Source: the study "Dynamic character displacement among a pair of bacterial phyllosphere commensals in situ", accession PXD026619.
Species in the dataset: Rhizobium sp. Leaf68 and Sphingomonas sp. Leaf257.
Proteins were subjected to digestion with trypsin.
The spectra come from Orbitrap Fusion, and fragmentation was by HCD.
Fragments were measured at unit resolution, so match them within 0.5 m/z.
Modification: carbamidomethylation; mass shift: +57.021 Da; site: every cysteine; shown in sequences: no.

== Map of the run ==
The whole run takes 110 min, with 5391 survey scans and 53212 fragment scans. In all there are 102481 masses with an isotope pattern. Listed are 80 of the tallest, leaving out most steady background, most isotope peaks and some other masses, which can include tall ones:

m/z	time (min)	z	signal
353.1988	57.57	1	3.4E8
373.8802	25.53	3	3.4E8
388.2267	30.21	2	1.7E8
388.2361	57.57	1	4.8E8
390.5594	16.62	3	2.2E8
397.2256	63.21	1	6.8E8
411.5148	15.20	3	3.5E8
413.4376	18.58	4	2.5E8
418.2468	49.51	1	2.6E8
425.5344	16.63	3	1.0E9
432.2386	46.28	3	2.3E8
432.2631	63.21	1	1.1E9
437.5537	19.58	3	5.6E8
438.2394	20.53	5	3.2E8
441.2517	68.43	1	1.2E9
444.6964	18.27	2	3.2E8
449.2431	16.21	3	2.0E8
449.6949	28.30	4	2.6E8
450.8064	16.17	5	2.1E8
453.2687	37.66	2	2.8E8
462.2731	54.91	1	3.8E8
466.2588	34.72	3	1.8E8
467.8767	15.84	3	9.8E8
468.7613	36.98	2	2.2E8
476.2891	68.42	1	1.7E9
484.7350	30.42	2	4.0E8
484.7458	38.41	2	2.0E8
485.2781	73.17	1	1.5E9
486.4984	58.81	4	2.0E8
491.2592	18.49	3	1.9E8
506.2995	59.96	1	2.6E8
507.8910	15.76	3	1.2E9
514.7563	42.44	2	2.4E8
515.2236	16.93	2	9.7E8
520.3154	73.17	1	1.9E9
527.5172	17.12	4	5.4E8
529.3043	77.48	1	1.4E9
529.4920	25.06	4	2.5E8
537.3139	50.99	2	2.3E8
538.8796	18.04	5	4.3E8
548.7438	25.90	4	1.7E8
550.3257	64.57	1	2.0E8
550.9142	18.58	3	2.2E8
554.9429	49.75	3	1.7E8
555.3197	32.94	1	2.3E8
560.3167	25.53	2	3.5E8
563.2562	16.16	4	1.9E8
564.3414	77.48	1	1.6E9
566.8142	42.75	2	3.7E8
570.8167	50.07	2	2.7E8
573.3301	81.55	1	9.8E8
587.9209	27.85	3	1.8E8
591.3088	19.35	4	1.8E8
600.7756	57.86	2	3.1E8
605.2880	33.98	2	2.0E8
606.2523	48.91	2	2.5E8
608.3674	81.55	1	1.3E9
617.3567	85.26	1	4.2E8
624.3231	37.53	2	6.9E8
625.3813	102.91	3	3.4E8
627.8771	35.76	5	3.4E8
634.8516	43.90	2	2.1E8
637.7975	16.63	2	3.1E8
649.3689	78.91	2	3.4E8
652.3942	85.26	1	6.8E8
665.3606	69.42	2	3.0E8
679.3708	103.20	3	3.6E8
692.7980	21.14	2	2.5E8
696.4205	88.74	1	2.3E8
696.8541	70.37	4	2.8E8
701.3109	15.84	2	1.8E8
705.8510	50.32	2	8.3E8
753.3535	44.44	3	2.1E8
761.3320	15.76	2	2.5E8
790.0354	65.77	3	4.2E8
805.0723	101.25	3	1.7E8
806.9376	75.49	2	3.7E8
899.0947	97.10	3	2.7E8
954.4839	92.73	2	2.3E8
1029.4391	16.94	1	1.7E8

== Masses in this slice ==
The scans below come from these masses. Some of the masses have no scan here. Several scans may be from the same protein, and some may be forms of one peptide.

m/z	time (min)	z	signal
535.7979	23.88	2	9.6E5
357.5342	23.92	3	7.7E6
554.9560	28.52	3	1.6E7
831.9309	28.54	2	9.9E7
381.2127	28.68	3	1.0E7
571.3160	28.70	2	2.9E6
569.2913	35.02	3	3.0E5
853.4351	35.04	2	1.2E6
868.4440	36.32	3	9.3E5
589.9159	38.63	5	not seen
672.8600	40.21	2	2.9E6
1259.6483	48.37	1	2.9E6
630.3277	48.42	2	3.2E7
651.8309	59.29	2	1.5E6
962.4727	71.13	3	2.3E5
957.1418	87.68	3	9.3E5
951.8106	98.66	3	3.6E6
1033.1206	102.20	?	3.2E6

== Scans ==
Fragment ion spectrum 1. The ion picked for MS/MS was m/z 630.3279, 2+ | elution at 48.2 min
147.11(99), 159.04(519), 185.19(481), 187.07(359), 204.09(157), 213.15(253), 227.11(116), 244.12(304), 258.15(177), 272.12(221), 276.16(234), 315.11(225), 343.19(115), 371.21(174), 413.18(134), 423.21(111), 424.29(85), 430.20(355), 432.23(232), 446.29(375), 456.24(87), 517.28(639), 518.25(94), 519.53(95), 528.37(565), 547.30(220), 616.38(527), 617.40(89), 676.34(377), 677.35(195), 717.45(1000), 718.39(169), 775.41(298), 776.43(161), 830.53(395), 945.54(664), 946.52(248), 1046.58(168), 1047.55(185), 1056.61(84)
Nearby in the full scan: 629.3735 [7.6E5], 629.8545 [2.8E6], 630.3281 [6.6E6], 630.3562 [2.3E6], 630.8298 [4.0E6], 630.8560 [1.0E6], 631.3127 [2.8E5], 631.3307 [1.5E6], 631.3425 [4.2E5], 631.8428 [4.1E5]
Likeliest peptide: DAQDLTVAGIEK, 99%
Source protein: Dihydrolipoyllysine-residue succinyltransferase component of 2-oxoglutarate dehydrogenase complex (NS319_07815, A0A147HZF7, Sphingomonas sanguinis)
Explained peaks:
ion	m/z
y1	147.11
a2	159.04
b2	187.07
y2-H2O	258.15
y2	276.16
b3	315.11
y3-H2O	371.21
b4-NH3	413.18
b4	430.20
y4	446.29
y5	517.28
y5 isotope	518.25
y6	616.38
y6 isotope	617.40
y7	717.45
y7 isotope	718.39
y8	830.53
y9	945.54
y9 isotope	946.52
y10-NH3	1056.61

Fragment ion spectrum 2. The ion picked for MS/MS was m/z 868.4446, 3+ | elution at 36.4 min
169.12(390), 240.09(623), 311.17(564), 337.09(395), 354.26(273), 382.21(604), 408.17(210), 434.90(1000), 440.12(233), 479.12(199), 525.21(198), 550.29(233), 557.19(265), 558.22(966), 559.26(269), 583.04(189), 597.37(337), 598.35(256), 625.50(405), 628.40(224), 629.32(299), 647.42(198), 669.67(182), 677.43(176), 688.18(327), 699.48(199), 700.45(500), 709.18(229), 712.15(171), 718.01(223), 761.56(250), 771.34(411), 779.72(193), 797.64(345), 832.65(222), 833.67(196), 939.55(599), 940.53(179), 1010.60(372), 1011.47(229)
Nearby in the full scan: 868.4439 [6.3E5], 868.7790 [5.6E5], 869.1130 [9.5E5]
Likeliest peptide: EDVAAAAANKSSAPAPAAAAPAAAPAGSAR, 90%
Source protein: Dihydrolipoyllysine-residue succinyltransferase component of 2-oxoglutarate dehydrogenase complex (NS319_07815, A0A147HZF7, Sphingomonas sanguinis)
Explained peaks:
ion	m/z
y10 2+	434.90
b6	557.19
y6	558.22
y6 isotope	559.26
y15 2+	625.50
b7	628.40
y7	629.32
b8	699.48
y8	700.45
y17 2+	709.18
y9	771.34
b18 2+	797.64
y11	939.55
y11 isotope	940.53
y12	1010.60

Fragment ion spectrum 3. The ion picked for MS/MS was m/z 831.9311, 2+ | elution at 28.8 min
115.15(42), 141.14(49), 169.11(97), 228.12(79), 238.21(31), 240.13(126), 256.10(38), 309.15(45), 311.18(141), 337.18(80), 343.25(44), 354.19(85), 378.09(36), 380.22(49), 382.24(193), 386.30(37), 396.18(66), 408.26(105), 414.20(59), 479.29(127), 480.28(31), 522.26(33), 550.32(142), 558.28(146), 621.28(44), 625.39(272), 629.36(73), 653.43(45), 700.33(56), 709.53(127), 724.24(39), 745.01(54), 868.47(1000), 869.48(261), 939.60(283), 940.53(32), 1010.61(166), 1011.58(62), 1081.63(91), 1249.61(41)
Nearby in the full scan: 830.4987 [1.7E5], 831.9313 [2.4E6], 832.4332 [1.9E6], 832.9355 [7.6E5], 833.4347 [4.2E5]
Against scan 2, the neutral mass is about 940.46 Da lighter. Shared peaks include that scan's y6, y7, y8, y11, y12 and y17 2+.
Likeliest peptide: SSAPAPAAAAPAAAPAGSAR, 99%
Source protein: Dihydrolipoyllysine-residue succinyltransferase component of 2-oxoglutarate dehydrogenase complex (NS319_07815, A0A147HZF7, Sphingomonas sanguinis)
Explained peaks:
ion	m/z
b4	343.25
a5	386.30
b5-H2O	396.18
b5	414.20
y6	558.28
y15 2+ or a8	625.39
y7	629.36
b8	653.43
y8	700.33
y17 2+	709.53
b9	724.24
y18 2+	745.01
y10	868.47
y10 isotope	869.48
y11	939.60
y11 isotope	940.53
y12	1010.61
y12 isotope	1011.58
y13	1081.63
y15	1249.61

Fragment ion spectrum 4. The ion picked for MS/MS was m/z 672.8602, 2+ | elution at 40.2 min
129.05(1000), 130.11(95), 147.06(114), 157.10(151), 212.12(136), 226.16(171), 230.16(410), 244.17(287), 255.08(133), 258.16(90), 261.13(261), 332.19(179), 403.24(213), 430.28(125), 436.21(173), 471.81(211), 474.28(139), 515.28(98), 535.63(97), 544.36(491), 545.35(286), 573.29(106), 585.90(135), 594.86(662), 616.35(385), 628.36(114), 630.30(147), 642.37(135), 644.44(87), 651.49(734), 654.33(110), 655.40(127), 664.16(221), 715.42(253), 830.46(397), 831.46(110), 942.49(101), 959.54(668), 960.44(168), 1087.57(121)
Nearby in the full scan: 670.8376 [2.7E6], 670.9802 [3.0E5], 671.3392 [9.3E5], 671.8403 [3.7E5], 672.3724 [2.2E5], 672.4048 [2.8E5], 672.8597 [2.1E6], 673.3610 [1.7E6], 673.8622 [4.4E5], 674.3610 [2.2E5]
Likeliest peptide: [Carbamyl]-ITKEDVAAAAANK, 80%
Source protein: Dihydrolipoyllysine-residue succinyltransferase component of 2-oxoglutarate dehydrogenase complex (NS319_07815, A0A147HZF7, Sphingomonas sanguinis), if the peptide is right
Explained peaks:
ion	m/z
a1	129.05
y1	147.06
b1	157.10
a2	230.16
y2-NH3	244.17
b2	258.16
y2	261.13
y3	332.19
y4	403.24
b8 2+	436.21
y5	474.28
b4	515.28
y11 2+	544.36
y6	545.35
y12 2+	594.86
y7	616.35
b5	630.30
p-H2O 2+	664.16
y8	715.42
y9	830.46
y9 isotope	831.46
b9	942.49
y10	959.54
y10 isotope	960.44
y11	1087.57

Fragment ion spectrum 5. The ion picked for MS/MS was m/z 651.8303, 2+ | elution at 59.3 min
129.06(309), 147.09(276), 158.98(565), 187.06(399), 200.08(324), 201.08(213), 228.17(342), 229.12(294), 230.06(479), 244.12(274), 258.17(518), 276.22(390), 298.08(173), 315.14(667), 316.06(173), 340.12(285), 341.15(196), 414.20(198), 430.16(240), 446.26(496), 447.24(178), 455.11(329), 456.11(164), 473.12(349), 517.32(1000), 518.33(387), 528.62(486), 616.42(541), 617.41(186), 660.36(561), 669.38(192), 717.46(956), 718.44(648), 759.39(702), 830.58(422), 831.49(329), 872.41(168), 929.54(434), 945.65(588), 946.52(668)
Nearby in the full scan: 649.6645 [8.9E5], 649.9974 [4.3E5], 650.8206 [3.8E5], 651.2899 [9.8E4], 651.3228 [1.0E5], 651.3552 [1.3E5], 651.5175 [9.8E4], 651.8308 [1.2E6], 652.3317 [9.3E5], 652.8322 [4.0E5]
Likeliest peptide: [Carbamyl]-DAQDLTVAGIEK, 45%
Source protein: Dihydrolipoyllysine-residue succinyltransferase component of 2-oxoglutarate dehydrogenase complex (NS319_07815, A0A147HZF7, Sphingomonas sanguinis), if the peptide is right
Explained peaks:
ion	m/z
y1-H2O	129.06
y1	147.09
b1	158.98
b2	230.06
y2	276.22
b3-H2O	340.12
y4	446.26
y4 isotope	447.24
b4-H2O	455.11
b4	473.12
y5	517.32
y5 isotope	518.33
y6	616.42
y6 isotope	617.41
b6-H2O	669.38
y7	717.46
y8	830.58
y9	945.65

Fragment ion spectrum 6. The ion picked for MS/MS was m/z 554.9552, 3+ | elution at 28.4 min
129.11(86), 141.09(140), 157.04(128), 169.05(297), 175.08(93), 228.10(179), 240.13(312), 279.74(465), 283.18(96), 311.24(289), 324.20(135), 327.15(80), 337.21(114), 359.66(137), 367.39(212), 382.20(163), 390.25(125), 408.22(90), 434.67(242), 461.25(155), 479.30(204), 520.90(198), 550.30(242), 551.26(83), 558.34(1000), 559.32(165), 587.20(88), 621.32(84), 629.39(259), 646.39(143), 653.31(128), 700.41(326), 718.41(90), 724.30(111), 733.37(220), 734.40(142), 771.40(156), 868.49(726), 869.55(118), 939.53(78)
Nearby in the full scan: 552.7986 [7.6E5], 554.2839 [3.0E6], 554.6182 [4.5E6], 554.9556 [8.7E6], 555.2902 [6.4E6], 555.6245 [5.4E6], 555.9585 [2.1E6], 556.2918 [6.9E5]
The same neutral mass as scan 3, in a different charge state and at about the same time. Shared peaks include scan 3's b8, b9, y6, y7, y8, y10 and y11.
Likeliest peptide: SSAPAPAAAAPAAAPAGSAR, 99%
Source protein: Dihydrolipoyllysine-residue succinyltransferase component of 2-oxoglutarate dehydrogenase complex (NS319_07815, A0A147HZF7, Sphingomonas sanguinis)
Explained peaks:
ion	m/z
b2-H2O or y1-H2O	157.04
b2 or y1	175.08
b3-H2O or y2-H2O	228.10
y6 2+	279.74
b8 2+	327.15
y4	390.25
y10 2+	434.67
y5	461.25
y6	558.34
y6 isotope	559.32
y7	629.39
b8	653.31
y8	700.41
b9	724.30
y9	771.40
y10	868.49
y10 isotope	869.55
y11	939.53

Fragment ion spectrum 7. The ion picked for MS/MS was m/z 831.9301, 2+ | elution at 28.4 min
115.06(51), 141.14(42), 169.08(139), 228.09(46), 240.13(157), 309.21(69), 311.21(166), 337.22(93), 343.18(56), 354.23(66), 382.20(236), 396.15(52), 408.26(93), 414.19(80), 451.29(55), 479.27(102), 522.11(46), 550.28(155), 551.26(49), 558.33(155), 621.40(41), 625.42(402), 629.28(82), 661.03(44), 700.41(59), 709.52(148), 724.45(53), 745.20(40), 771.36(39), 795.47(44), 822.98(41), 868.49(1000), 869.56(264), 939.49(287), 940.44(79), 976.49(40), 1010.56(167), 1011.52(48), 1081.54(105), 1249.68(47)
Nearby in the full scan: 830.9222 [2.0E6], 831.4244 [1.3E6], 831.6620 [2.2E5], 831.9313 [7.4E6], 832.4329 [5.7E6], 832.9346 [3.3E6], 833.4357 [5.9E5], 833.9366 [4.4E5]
Same neutral mass as scan 6, at another charge and at about the same time. Recurring here: scan 6's b9, y6, y7, y8, y9, y10 and y11.
Likeliest peptide: SSAPAPAAAAPAAAPAGSAR, 99%
Source protein: Dihydrolipoyllysine-residue succinyltransferase component of 2-oxoglutarate dehydrogenase complex (NS319_07815, A0A147HZF7, Sphingomonas sanguinis)
Explained peaks:
ion	m/z
b3-H2O	228.09
b4	343.18
b5-H2O	396.15
b5	414.19
y6	558.33
y15 2+	625.42
y7	629.28
y16 2+	661.03
y8	700.41
y17 2+	709.52
b9	724.45
y9	771.36
b10	795.47
p-H2O 2+	822.98
y10	868.49
y10 isotope	869.56
y11	939.49
y11 isotope	940.44
y12	1010.56
y12 isotope	1011.52
y13	1081.54
y15	1249.68

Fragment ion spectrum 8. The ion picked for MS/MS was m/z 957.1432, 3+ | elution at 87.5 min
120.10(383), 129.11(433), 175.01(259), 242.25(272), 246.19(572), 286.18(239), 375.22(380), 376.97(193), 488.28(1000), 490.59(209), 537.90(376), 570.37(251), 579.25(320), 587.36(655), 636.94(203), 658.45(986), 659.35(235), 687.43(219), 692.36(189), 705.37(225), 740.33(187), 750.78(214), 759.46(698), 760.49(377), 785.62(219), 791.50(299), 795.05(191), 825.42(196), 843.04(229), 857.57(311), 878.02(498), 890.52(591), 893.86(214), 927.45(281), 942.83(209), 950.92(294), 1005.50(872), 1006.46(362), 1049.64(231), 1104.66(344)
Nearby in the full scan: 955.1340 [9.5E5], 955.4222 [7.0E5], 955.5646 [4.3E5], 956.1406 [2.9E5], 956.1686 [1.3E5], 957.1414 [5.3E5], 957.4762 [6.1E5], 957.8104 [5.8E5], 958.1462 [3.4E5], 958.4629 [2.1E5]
Likeliest peptide: LKEAQNTAAM[Oxidation]LTTFNDVDMTAVIEAR, 99%
Source protein: Dihydrolipoyllysine-residue succinyltransferase component of 2-oxoglutarate dehydrogenase complex (NS319_07815, A0A147HZF7, Sphingomonas sanguinis)
Explained peaks:
ion	m/z
F immonium	120.10
y1	175.01
b2	242.25
y2	246.19
y3	375.22
y4	488.28
b10 2+	537.90
b5	570.37
y5	587.36
y6	658.45
y6 isotope	659.35
y7	759.46
y7 isotope	760.49
y14 2+	791.50
y8	890.52
b9	927.45
y9	1005.50
y9 isotope	1006.46
y10	1104.66

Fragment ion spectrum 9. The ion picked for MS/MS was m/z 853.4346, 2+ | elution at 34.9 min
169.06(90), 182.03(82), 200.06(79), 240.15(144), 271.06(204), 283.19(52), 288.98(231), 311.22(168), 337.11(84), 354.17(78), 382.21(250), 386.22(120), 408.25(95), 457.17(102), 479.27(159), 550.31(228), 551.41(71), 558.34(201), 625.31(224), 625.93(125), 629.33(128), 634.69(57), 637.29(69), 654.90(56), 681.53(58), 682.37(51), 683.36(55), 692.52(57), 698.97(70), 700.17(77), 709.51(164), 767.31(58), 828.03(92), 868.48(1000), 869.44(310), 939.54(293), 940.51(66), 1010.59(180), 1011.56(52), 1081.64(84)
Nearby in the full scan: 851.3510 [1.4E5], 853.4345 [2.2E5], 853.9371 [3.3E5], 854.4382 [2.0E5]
Compared with scan 3, the neutral mass is about 43.01 Da heavier. Recurring here: scan 3's y6, y7, y10, y11, y12, y13 and y17 2+. Moved by the same mass: that scan's b4 to 386.22, b5 to 457.17, b9 to 767.31.
Likeliest peptide: [Carbamyl]-SSAPAPAAAAPAAAPAGSAR, 90%
Source protein: Dihydrolipoyllysine-residue succinyltransferase component of 2-oxoglutarate dehydrogenase complex (NS319_07815, A0A147HZF7, Sphingomonas sanguinis)
Explained peaks:
ion	m/z
b2-H2O	200.06
b3-H2O	271.06
b4	386.22
b5	457.17
y6	558.34
b7	625.31
y7	629.33
y8-NH3	683.36
y17 2+	709.51
b9	767.31
y10	868.48
y10 isotope	869.44
y11	939.54
y11 isotope	940.51
y12	1010.59
y12 isotope	1011.56
y13	1081.64

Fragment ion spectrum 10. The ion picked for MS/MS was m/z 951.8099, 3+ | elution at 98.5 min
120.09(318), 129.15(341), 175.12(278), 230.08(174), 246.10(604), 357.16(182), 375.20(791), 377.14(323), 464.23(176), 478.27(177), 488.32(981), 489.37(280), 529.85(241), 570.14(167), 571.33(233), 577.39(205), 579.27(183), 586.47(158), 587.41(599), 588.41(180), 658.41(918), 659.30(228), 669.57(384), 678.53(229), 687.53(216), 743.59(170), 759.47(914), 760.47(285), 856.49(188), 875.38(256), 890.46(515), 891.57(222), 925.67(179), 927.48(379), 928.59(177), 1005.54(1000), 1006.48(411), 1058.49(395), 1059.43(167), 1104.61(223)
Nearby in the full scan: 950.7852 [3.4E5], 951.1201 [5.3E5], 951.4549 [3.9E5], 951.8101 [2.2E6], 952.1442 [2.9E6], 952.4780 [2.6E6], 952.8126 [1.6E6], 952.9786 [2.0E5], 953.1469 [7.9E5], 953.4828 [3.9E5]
Compared with scan 8, this peptide measures about 16.00 Da lighter. The peaks in common include that scan's y3, y4, y5, y6, y7, y8, y9 and y10. Moved by the same mass, divided by the ion's charge: scan 8's b10 2+ to 529.85.
Likeliest peptide: LKEAQNTAAMLTTFNDVDMTAVIEAR, 99%
Source protein: Dihydrolipoyllysine-residue succinyltransferase component of 2-oxoglutarate dehydrogenase complex (NS319_07815, A0A147HZF7, Sphingomonas sanguinis)
Explained peaks:
ion	m/z
F immonium	120.09
y1	175.12
y2	246.10
y3-H2O	357.16
y3	375.20
b9 2+	464.23
y4	488.32
y4 isotope	489.37
b10 2+	529.85
b11 2+	586.47
y5	587.41
y5 isotope	588.41
y6	658.41
y6 isotope	659.30
b13-H2O 2+	678.53
b13 2+	687.53
y7	759.47
y7 isotope	760.47
b8	856.49
b16 2+	875.38
y8	890.46
y8 isotope	891.57
b9	927.48
b9 isotope	928.59
y9	1005.54
y9 isotope	1006.48
b10	1058.49
b10 isotope	1059.43
y10	1104.61

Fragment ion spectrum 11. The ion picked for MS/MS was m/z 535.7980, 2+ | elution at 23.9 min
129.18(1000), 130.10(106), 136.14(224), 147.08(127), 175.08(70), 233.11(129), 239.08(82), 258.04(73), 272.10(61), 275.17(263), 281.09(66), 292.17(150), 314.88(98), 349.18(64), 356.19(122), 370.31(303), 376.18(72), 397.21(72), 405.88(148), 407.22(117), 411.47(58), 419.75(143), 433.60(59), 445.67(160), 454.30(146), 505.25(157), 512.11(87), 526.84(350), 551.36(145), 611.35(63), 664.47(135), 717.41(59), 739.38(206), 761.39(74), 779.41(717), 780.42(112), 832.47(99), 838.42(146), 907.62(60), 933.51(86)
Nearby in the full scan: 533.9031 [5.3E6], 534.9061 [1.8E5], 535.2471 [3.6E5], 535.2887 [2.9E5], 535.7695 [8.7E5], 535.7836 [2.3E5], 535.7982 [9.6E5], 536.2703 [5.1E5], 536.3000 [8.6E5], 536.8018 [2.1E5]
Likeliest peptide: YKDLFEKK, 99%
Source protein: Dihydrolipoyllysine-residue succinyltransferase component of 2-oxoglutarate dehydrogenase complex (NS319_07815, A0A147HZF7, Sphingomonas sanguinis)
Explained peaks:
ion	m/z
y1-H2O	129.18
y1	147.08
y2-NH3	258.04
y2 or b2-NH3	275.17
b2	292.17
b3	407.22
y7 2+	454.30
p-H2O 2+	526.84
y4	551.36
y5	664.47
y6-H2O	761.39
y6	779.41
y6 isotope	780.42
y7	907.62

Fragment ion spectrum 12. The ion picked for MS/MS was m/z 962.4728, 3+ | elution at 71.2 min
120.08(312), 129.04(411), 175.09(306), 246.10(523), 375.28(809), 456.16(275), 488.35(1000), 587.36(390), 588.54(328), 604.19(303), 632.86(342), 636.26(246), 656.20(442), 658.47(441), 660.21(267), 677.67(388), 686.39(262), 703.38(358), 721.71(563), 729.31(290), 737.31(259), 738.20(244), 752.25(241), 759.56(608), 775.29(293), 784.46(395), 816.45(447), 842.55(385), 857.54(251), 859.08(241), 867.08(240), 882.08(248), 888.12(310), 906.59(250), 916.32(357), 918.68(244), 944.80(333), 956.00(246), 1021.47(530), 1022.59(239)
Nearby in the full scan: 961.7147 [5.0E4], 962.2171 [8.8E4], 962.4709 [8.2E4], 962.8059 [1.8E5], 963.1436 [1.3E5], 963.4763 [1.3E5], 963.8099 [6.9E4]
Relative to scan 8, the neutral mass is about 15.99 Da heavier. Recurring here: that scan's y1, y2, y3, y4, y5, y6 and y7. Shifted by that mass: scan 8's y9 to 1021.47.
Likeliest peptide: LKEAQNTAAM[Oxidation]LTTFNDVDM[Oxidation]TAVIEAR, 90%
Source protein: Dihydrolipoyllysine-residue succinyltransferase component of 2-oxoglutarate dehydrogenase complex (NS319_07815, A0A147HZF7, Sphingomonas sanguinis)
Explained peaks:
ion	m/z
F immonium	120.08
y1	175.09
y2	246.10
y3	375.28
y4	488.35
y5	587.36
y6	658.47
b13-H2O 2+	686.39
y7	759.56
y8 or y16 2+	906.59
y9	1021.47
y9 isotope	1022.59

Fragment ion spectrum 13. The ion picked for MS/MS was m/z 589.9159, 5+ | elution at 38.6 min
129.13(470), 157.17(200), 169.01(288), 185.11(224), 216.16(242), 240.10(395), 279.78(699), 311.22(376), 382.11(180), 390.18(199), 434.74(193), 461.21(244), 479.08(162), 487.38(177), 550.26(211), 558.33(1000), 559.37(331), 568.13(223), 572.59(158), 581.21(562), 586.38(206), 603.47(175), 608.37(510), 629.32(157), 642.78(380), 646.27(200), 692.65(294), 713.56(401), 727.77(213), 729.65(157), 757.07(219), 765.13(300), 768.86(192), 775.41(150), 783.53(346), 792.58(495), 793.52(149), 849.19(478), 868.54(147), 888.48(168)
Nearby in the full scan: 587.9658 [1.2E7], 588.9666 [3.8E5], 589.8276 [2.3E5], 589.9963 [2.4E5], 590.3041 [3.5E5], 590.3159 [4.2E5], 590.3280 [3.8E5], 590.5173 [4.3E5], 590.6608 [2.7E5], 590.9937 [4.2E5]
Compared with scan 2, this peptide measures about 342.23 Da heavier. The peaks in common include scan 2's y6, y7 and y10 2+.
Likeliest peptide: ITKEDVAAAAANKSSAPAPAAAAPAAAPAGSAR, 90%
Source protein: Dihydrolipoyllysine-residue succinyltransferase component of 2-oxoglutarate dehydrogenase complex (NS319_07815, A0A147HZF7, Sphingomonas sanguinis)
Explained peaks:
ion	m/z
y1-H2O	157.17
y6 2+	279.78
y4	390.18
y10 2+	434.74
y5	461.21
y6	558.33
y6 isotope	559.37
p-H2O 5+	586.38
y7	629.32
b13 2+	642.78
b21 3+	646.27
b15 2+	729.65
b16 2+	765.13
b18 2+	849.19
y10	868.54
b19-H2O 2+	888.48

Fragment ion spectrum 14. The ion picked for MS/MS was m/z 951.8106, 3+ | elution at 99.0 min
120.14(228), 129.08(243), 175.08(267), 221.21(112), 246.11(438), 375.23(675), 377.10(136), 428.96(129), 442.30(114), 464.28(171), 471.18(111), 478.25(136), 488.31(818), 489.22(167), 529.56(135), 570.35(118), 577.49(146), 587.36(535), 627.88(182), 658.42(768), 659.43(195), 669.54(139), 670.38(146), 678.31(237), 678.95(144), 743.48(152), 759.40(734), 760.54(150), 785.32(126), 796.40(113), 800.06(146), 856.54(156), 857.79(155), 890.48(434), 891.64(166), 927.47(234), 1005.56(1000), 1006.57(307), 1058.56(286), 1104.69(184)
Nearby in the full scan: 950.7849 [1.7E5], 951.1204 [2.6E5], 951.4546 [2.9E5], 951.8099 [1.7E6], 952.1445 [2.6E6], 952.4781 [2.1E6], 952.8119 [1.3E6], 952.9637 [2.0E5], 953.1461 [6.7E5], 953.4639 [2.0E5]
Same precursor as scan 10 and at about the same time. Shared peaks include that scan's y3, y4, y5, y6, y7, y8, y9 and y10.
Likeliest peptide: LKEAQNTAAMLTTFNDVDMTAVIEAR, 98%
Source protein: Dihydrolipoyllysine-residue succinyltransferase component of 2-oxoglutarate dehydrogenase complex (NS319_07815, A0A147HZF7, Sphingomonas sanguinis)
Explained peaks:
ion	m/z
F immonium	120.14
y1	175.08
y2	246.11
y3	375.23
b8 2+	428.96
b4	442.30
b9 2+	464.28
y4-NH3	471.18
y4	488.31
y4 isotope	489.22
b5	570.35
y5	587.36
y6	658.42
y6 isotope	659.43
y7	759.40
y7 isotope	760.54
b7	785.32
b8	856.54
y8	890.48
y8 isotope	891.64
b9	927.47
y9	1005.56
y9 isotope	1006.57
b10	1058.56
y10	1104.69

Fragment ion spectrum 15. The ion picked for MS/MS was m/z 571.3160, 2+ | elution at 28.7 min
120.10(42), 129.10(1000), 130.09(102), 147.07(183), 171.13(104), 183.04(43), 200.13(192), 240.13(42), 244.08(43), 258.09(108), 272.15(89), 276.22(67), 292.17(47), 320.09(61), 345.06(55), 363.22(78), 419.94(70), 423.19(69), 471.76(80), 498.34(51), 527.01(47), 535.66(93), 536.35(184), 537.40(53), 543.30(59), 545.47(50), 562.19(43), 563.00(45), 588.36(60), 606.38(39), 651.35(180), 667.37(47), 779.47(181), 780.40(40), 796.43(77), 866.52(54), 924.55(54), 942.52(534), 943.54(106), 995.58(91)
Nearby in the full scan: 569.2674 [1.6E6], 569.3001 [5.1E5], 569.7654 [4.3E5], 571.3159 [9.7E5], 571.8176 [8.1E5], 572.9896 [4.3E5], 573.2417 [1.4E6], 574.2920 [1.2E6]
Likeliest peptide: AKYKDLFEK, 99%
Source protein: Dihydrolipoyllysine-residue succinyltransferase component of 2-oxoglutarate dehydrogenase complex (NS319_07815, A0A147HZF7, Sphingomonas sanguinis)
Explained peaks:
ion	m/z
F immonium	120.10
y1-H2O	129.10
y1	147.07
b2-NH3	183.04
b2	200.13
y2-H2O	258.09
y2	276.22
b3-H2O	345.06
b3	363.22
y3	423.19
y7 2+	471.76
y8 2+	535.66
y4	536.35
y4 isotope	537.40
b5-H2O	588.36
b5	606.38
y5	651.35
y6	779.47
y6 isotope	780.40
b7	866.52
y7-H2O	924.55
y7	942.52
y7 isotope	943.54
b8	995.58

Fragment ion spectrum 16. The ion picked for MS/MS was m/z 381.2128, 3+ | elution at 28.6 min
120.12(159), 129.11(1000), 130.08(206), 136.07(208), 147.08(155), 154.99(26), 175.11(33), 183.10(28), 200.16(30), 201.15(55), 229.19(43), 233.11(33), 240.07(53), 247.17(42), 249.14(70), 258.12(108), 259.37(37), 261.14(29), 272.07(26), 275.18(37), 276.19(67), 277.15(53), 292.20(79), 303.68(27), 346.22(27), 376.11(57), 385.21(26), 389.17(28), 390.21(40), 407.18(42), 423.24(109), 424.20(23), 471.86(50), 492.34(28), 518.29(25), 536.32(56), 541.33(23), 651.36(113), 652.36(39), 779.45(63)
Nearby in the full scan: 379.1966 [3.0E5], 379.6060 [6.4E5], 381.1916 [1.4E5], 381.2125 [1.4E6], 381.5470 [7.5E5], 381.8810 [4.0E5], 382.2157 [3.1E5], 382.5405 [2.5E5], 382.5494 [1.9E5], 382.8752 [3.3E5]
Same neutral mass as scan 15, in a different charge state and at about the same time. Shared peaks include that scan's b2, y1, y2, y3, y4, y5, y6 and y7 2+.
Likeliest peptide: AKYKDLFEK, 99%
Source protein: Dihydrolipoyllysine-residue succinyltransferase component of 2-oxoglutarate dehydrogenase complex (NS319_07815, A0A147HZF7, Sphingomonas sanguinis)
Explained peaks:
ion	m/z
F immonium	120.12
y1-H2O	129.11
Y immonium	136.07
y1	147.08
b2-NH3	183.10
b2	200.16
y2-H2O	258.12
y2	276.19
b5 2+	303.68
b3-NH3	346.22
y6 2+	390.21
y3	423.24
y3 isotope	424.20
y7 2+	471.86
y4-H2O	518.29
y4	536.32
y5	651.36
y5 isotope	652.36
y6	779.45

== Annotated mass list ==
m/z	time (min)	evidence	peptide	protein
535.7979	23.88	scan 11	YKDLFEKK	Dihydrolipoyllysine-residue succinyltransferase component of 2-oxoglutarate dehydrogenase complex (A0A147HZF7)
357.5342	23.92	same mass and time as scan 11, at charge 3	YKDLFEKK	Dihydrolipoyllysine-residue succinyltransferase component of 2-oxoglutarate dehydrogenase complex (A0A147HZF7)
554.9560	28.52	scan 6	SSAPAPAAAAPAAAPAGSAR	Dihydrolipoyllysine-residue succinyltransferase component of 2-oxoglutarate dehydrogenase complex (A0A147HZF7)
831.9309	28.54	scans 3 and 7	SSAPAPAAAAPAAAPAGSAR	Dihydrolipoyllysine-residue succinyltransferase component of 2-oxoglutarate dehydrogenase complex (A0A147HZF7)
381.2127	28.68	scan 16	AKYKDLFEK	Dihydrolipoyllysine-residue succinyltransferase component of 2-oxoglutarate dehydrogenase complex (A0A147HZF7)
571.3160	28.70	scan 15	AKYKDLFEK	Dihydrolipoyllysine-residue succinyltransferase component of 2-oxoglutarate dehydrogenase complex (A0A147HZF7)
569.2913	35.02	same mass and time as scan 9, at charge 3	[Carbamyl]-SSAPAPAAAAPAAAPAGSAR	Dihydrolipoyllysine-residue succinyltransferase component of 2-oxoglutarate dehydrogenase complex (A0A147HZF7)
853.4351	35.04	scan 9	[Carbamyl]-SSAPAPAAAAPAAAPAGSAR	Dihydrolipoyllysine-residue succinyltransferase component of 2-oxoglutarate dehydrogenase complex (A0A147HZF7)
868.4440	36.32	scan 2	EDVAAAAANKSSAPAPAAAAPAAAPAGSAR	Dihydrolipoyllysine-residue succinyltransferase component of 2-oxoglutarate dehydrogenase complex (A0A147HZF7)
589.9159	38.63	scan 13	ITKEDVAAAAANKSSAPAPAAAAPAAAPAGSAR	Dihydrolipoyllysine-residue succinyltransferase component of 2-oxoglutarate dehydrogenase complex (A0A147HZF7)
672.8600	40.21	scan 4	[Carbamyl]-ITKEDVAAAAANK (uncertain)	Dihydrolipoyllysine-residue succinyltransferase component of 2-oxoglutarate dehydrogenase complex (A0A147HZF7), if the peptide is right
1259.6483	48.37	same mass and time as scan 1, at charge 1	DAQDLTVAGIEK	Dihydrolipoyllysine-residue succinyltransferase component of 2-oxoglutarate dehydrogenase complex (A0A147HZF7)
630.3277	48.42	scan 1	DAQDLTVAGIEK	Dihydrolipoyllysine-residue succinyltransferase component of 2-oxoglutarate dehydrogenase complex (A0A147HZF7)
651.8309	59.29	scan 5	[Carbamyl]-DAQDLTVAGIEK (only a guess)	Dihydrolipoyllysine-residue succinyltransferase component of 2-oxoglutarate dehydrogenase complex (A0A147HZF7), if the peptide is right
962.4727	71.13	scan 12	LKEAQNTAAM[Oxidation]LTTFNDVDM[Oxidation]TAVIEAR	Dihydrolipoyllysine-residue succinyltransferase component of 2-oxoglutarate dehydrogenase complex (A0A147HZF7)
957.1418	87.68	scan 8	LKEAQNTAAM[Oxidation]LTTFNDVDMTAVIEAR	Dihydrolipoyllysine-residue succinyltransferase component of 2-oxoglutarate dehydrogenase complex (A0A147HZF7)
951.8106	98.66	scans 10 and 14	LKEAQNTAAMLTTFNDVDMTAVIEAR	Dihydrolipoyllysine-residue succinyltransferase component of 2-oxoglutarate dehydrogenase complex (A0A147HZF7)
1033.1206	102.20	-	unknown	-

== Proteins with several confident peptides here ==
- Scans 1, 2, 3, 6, 7, 8, 9, 10, 11, 12, 13, 14, 15 and 16: 7 peptides of Dihydrolipoyllysine-residue succinyltransferase component of 2-oxoglutarate dehydrogenase complex (NS319_07815, A0A147HZF7, Sphingomonas sanguinis). These scans cover residues 146-178, 196-231 and 290-301 of its 409 residues. Scans 4 and 5 may belong here too.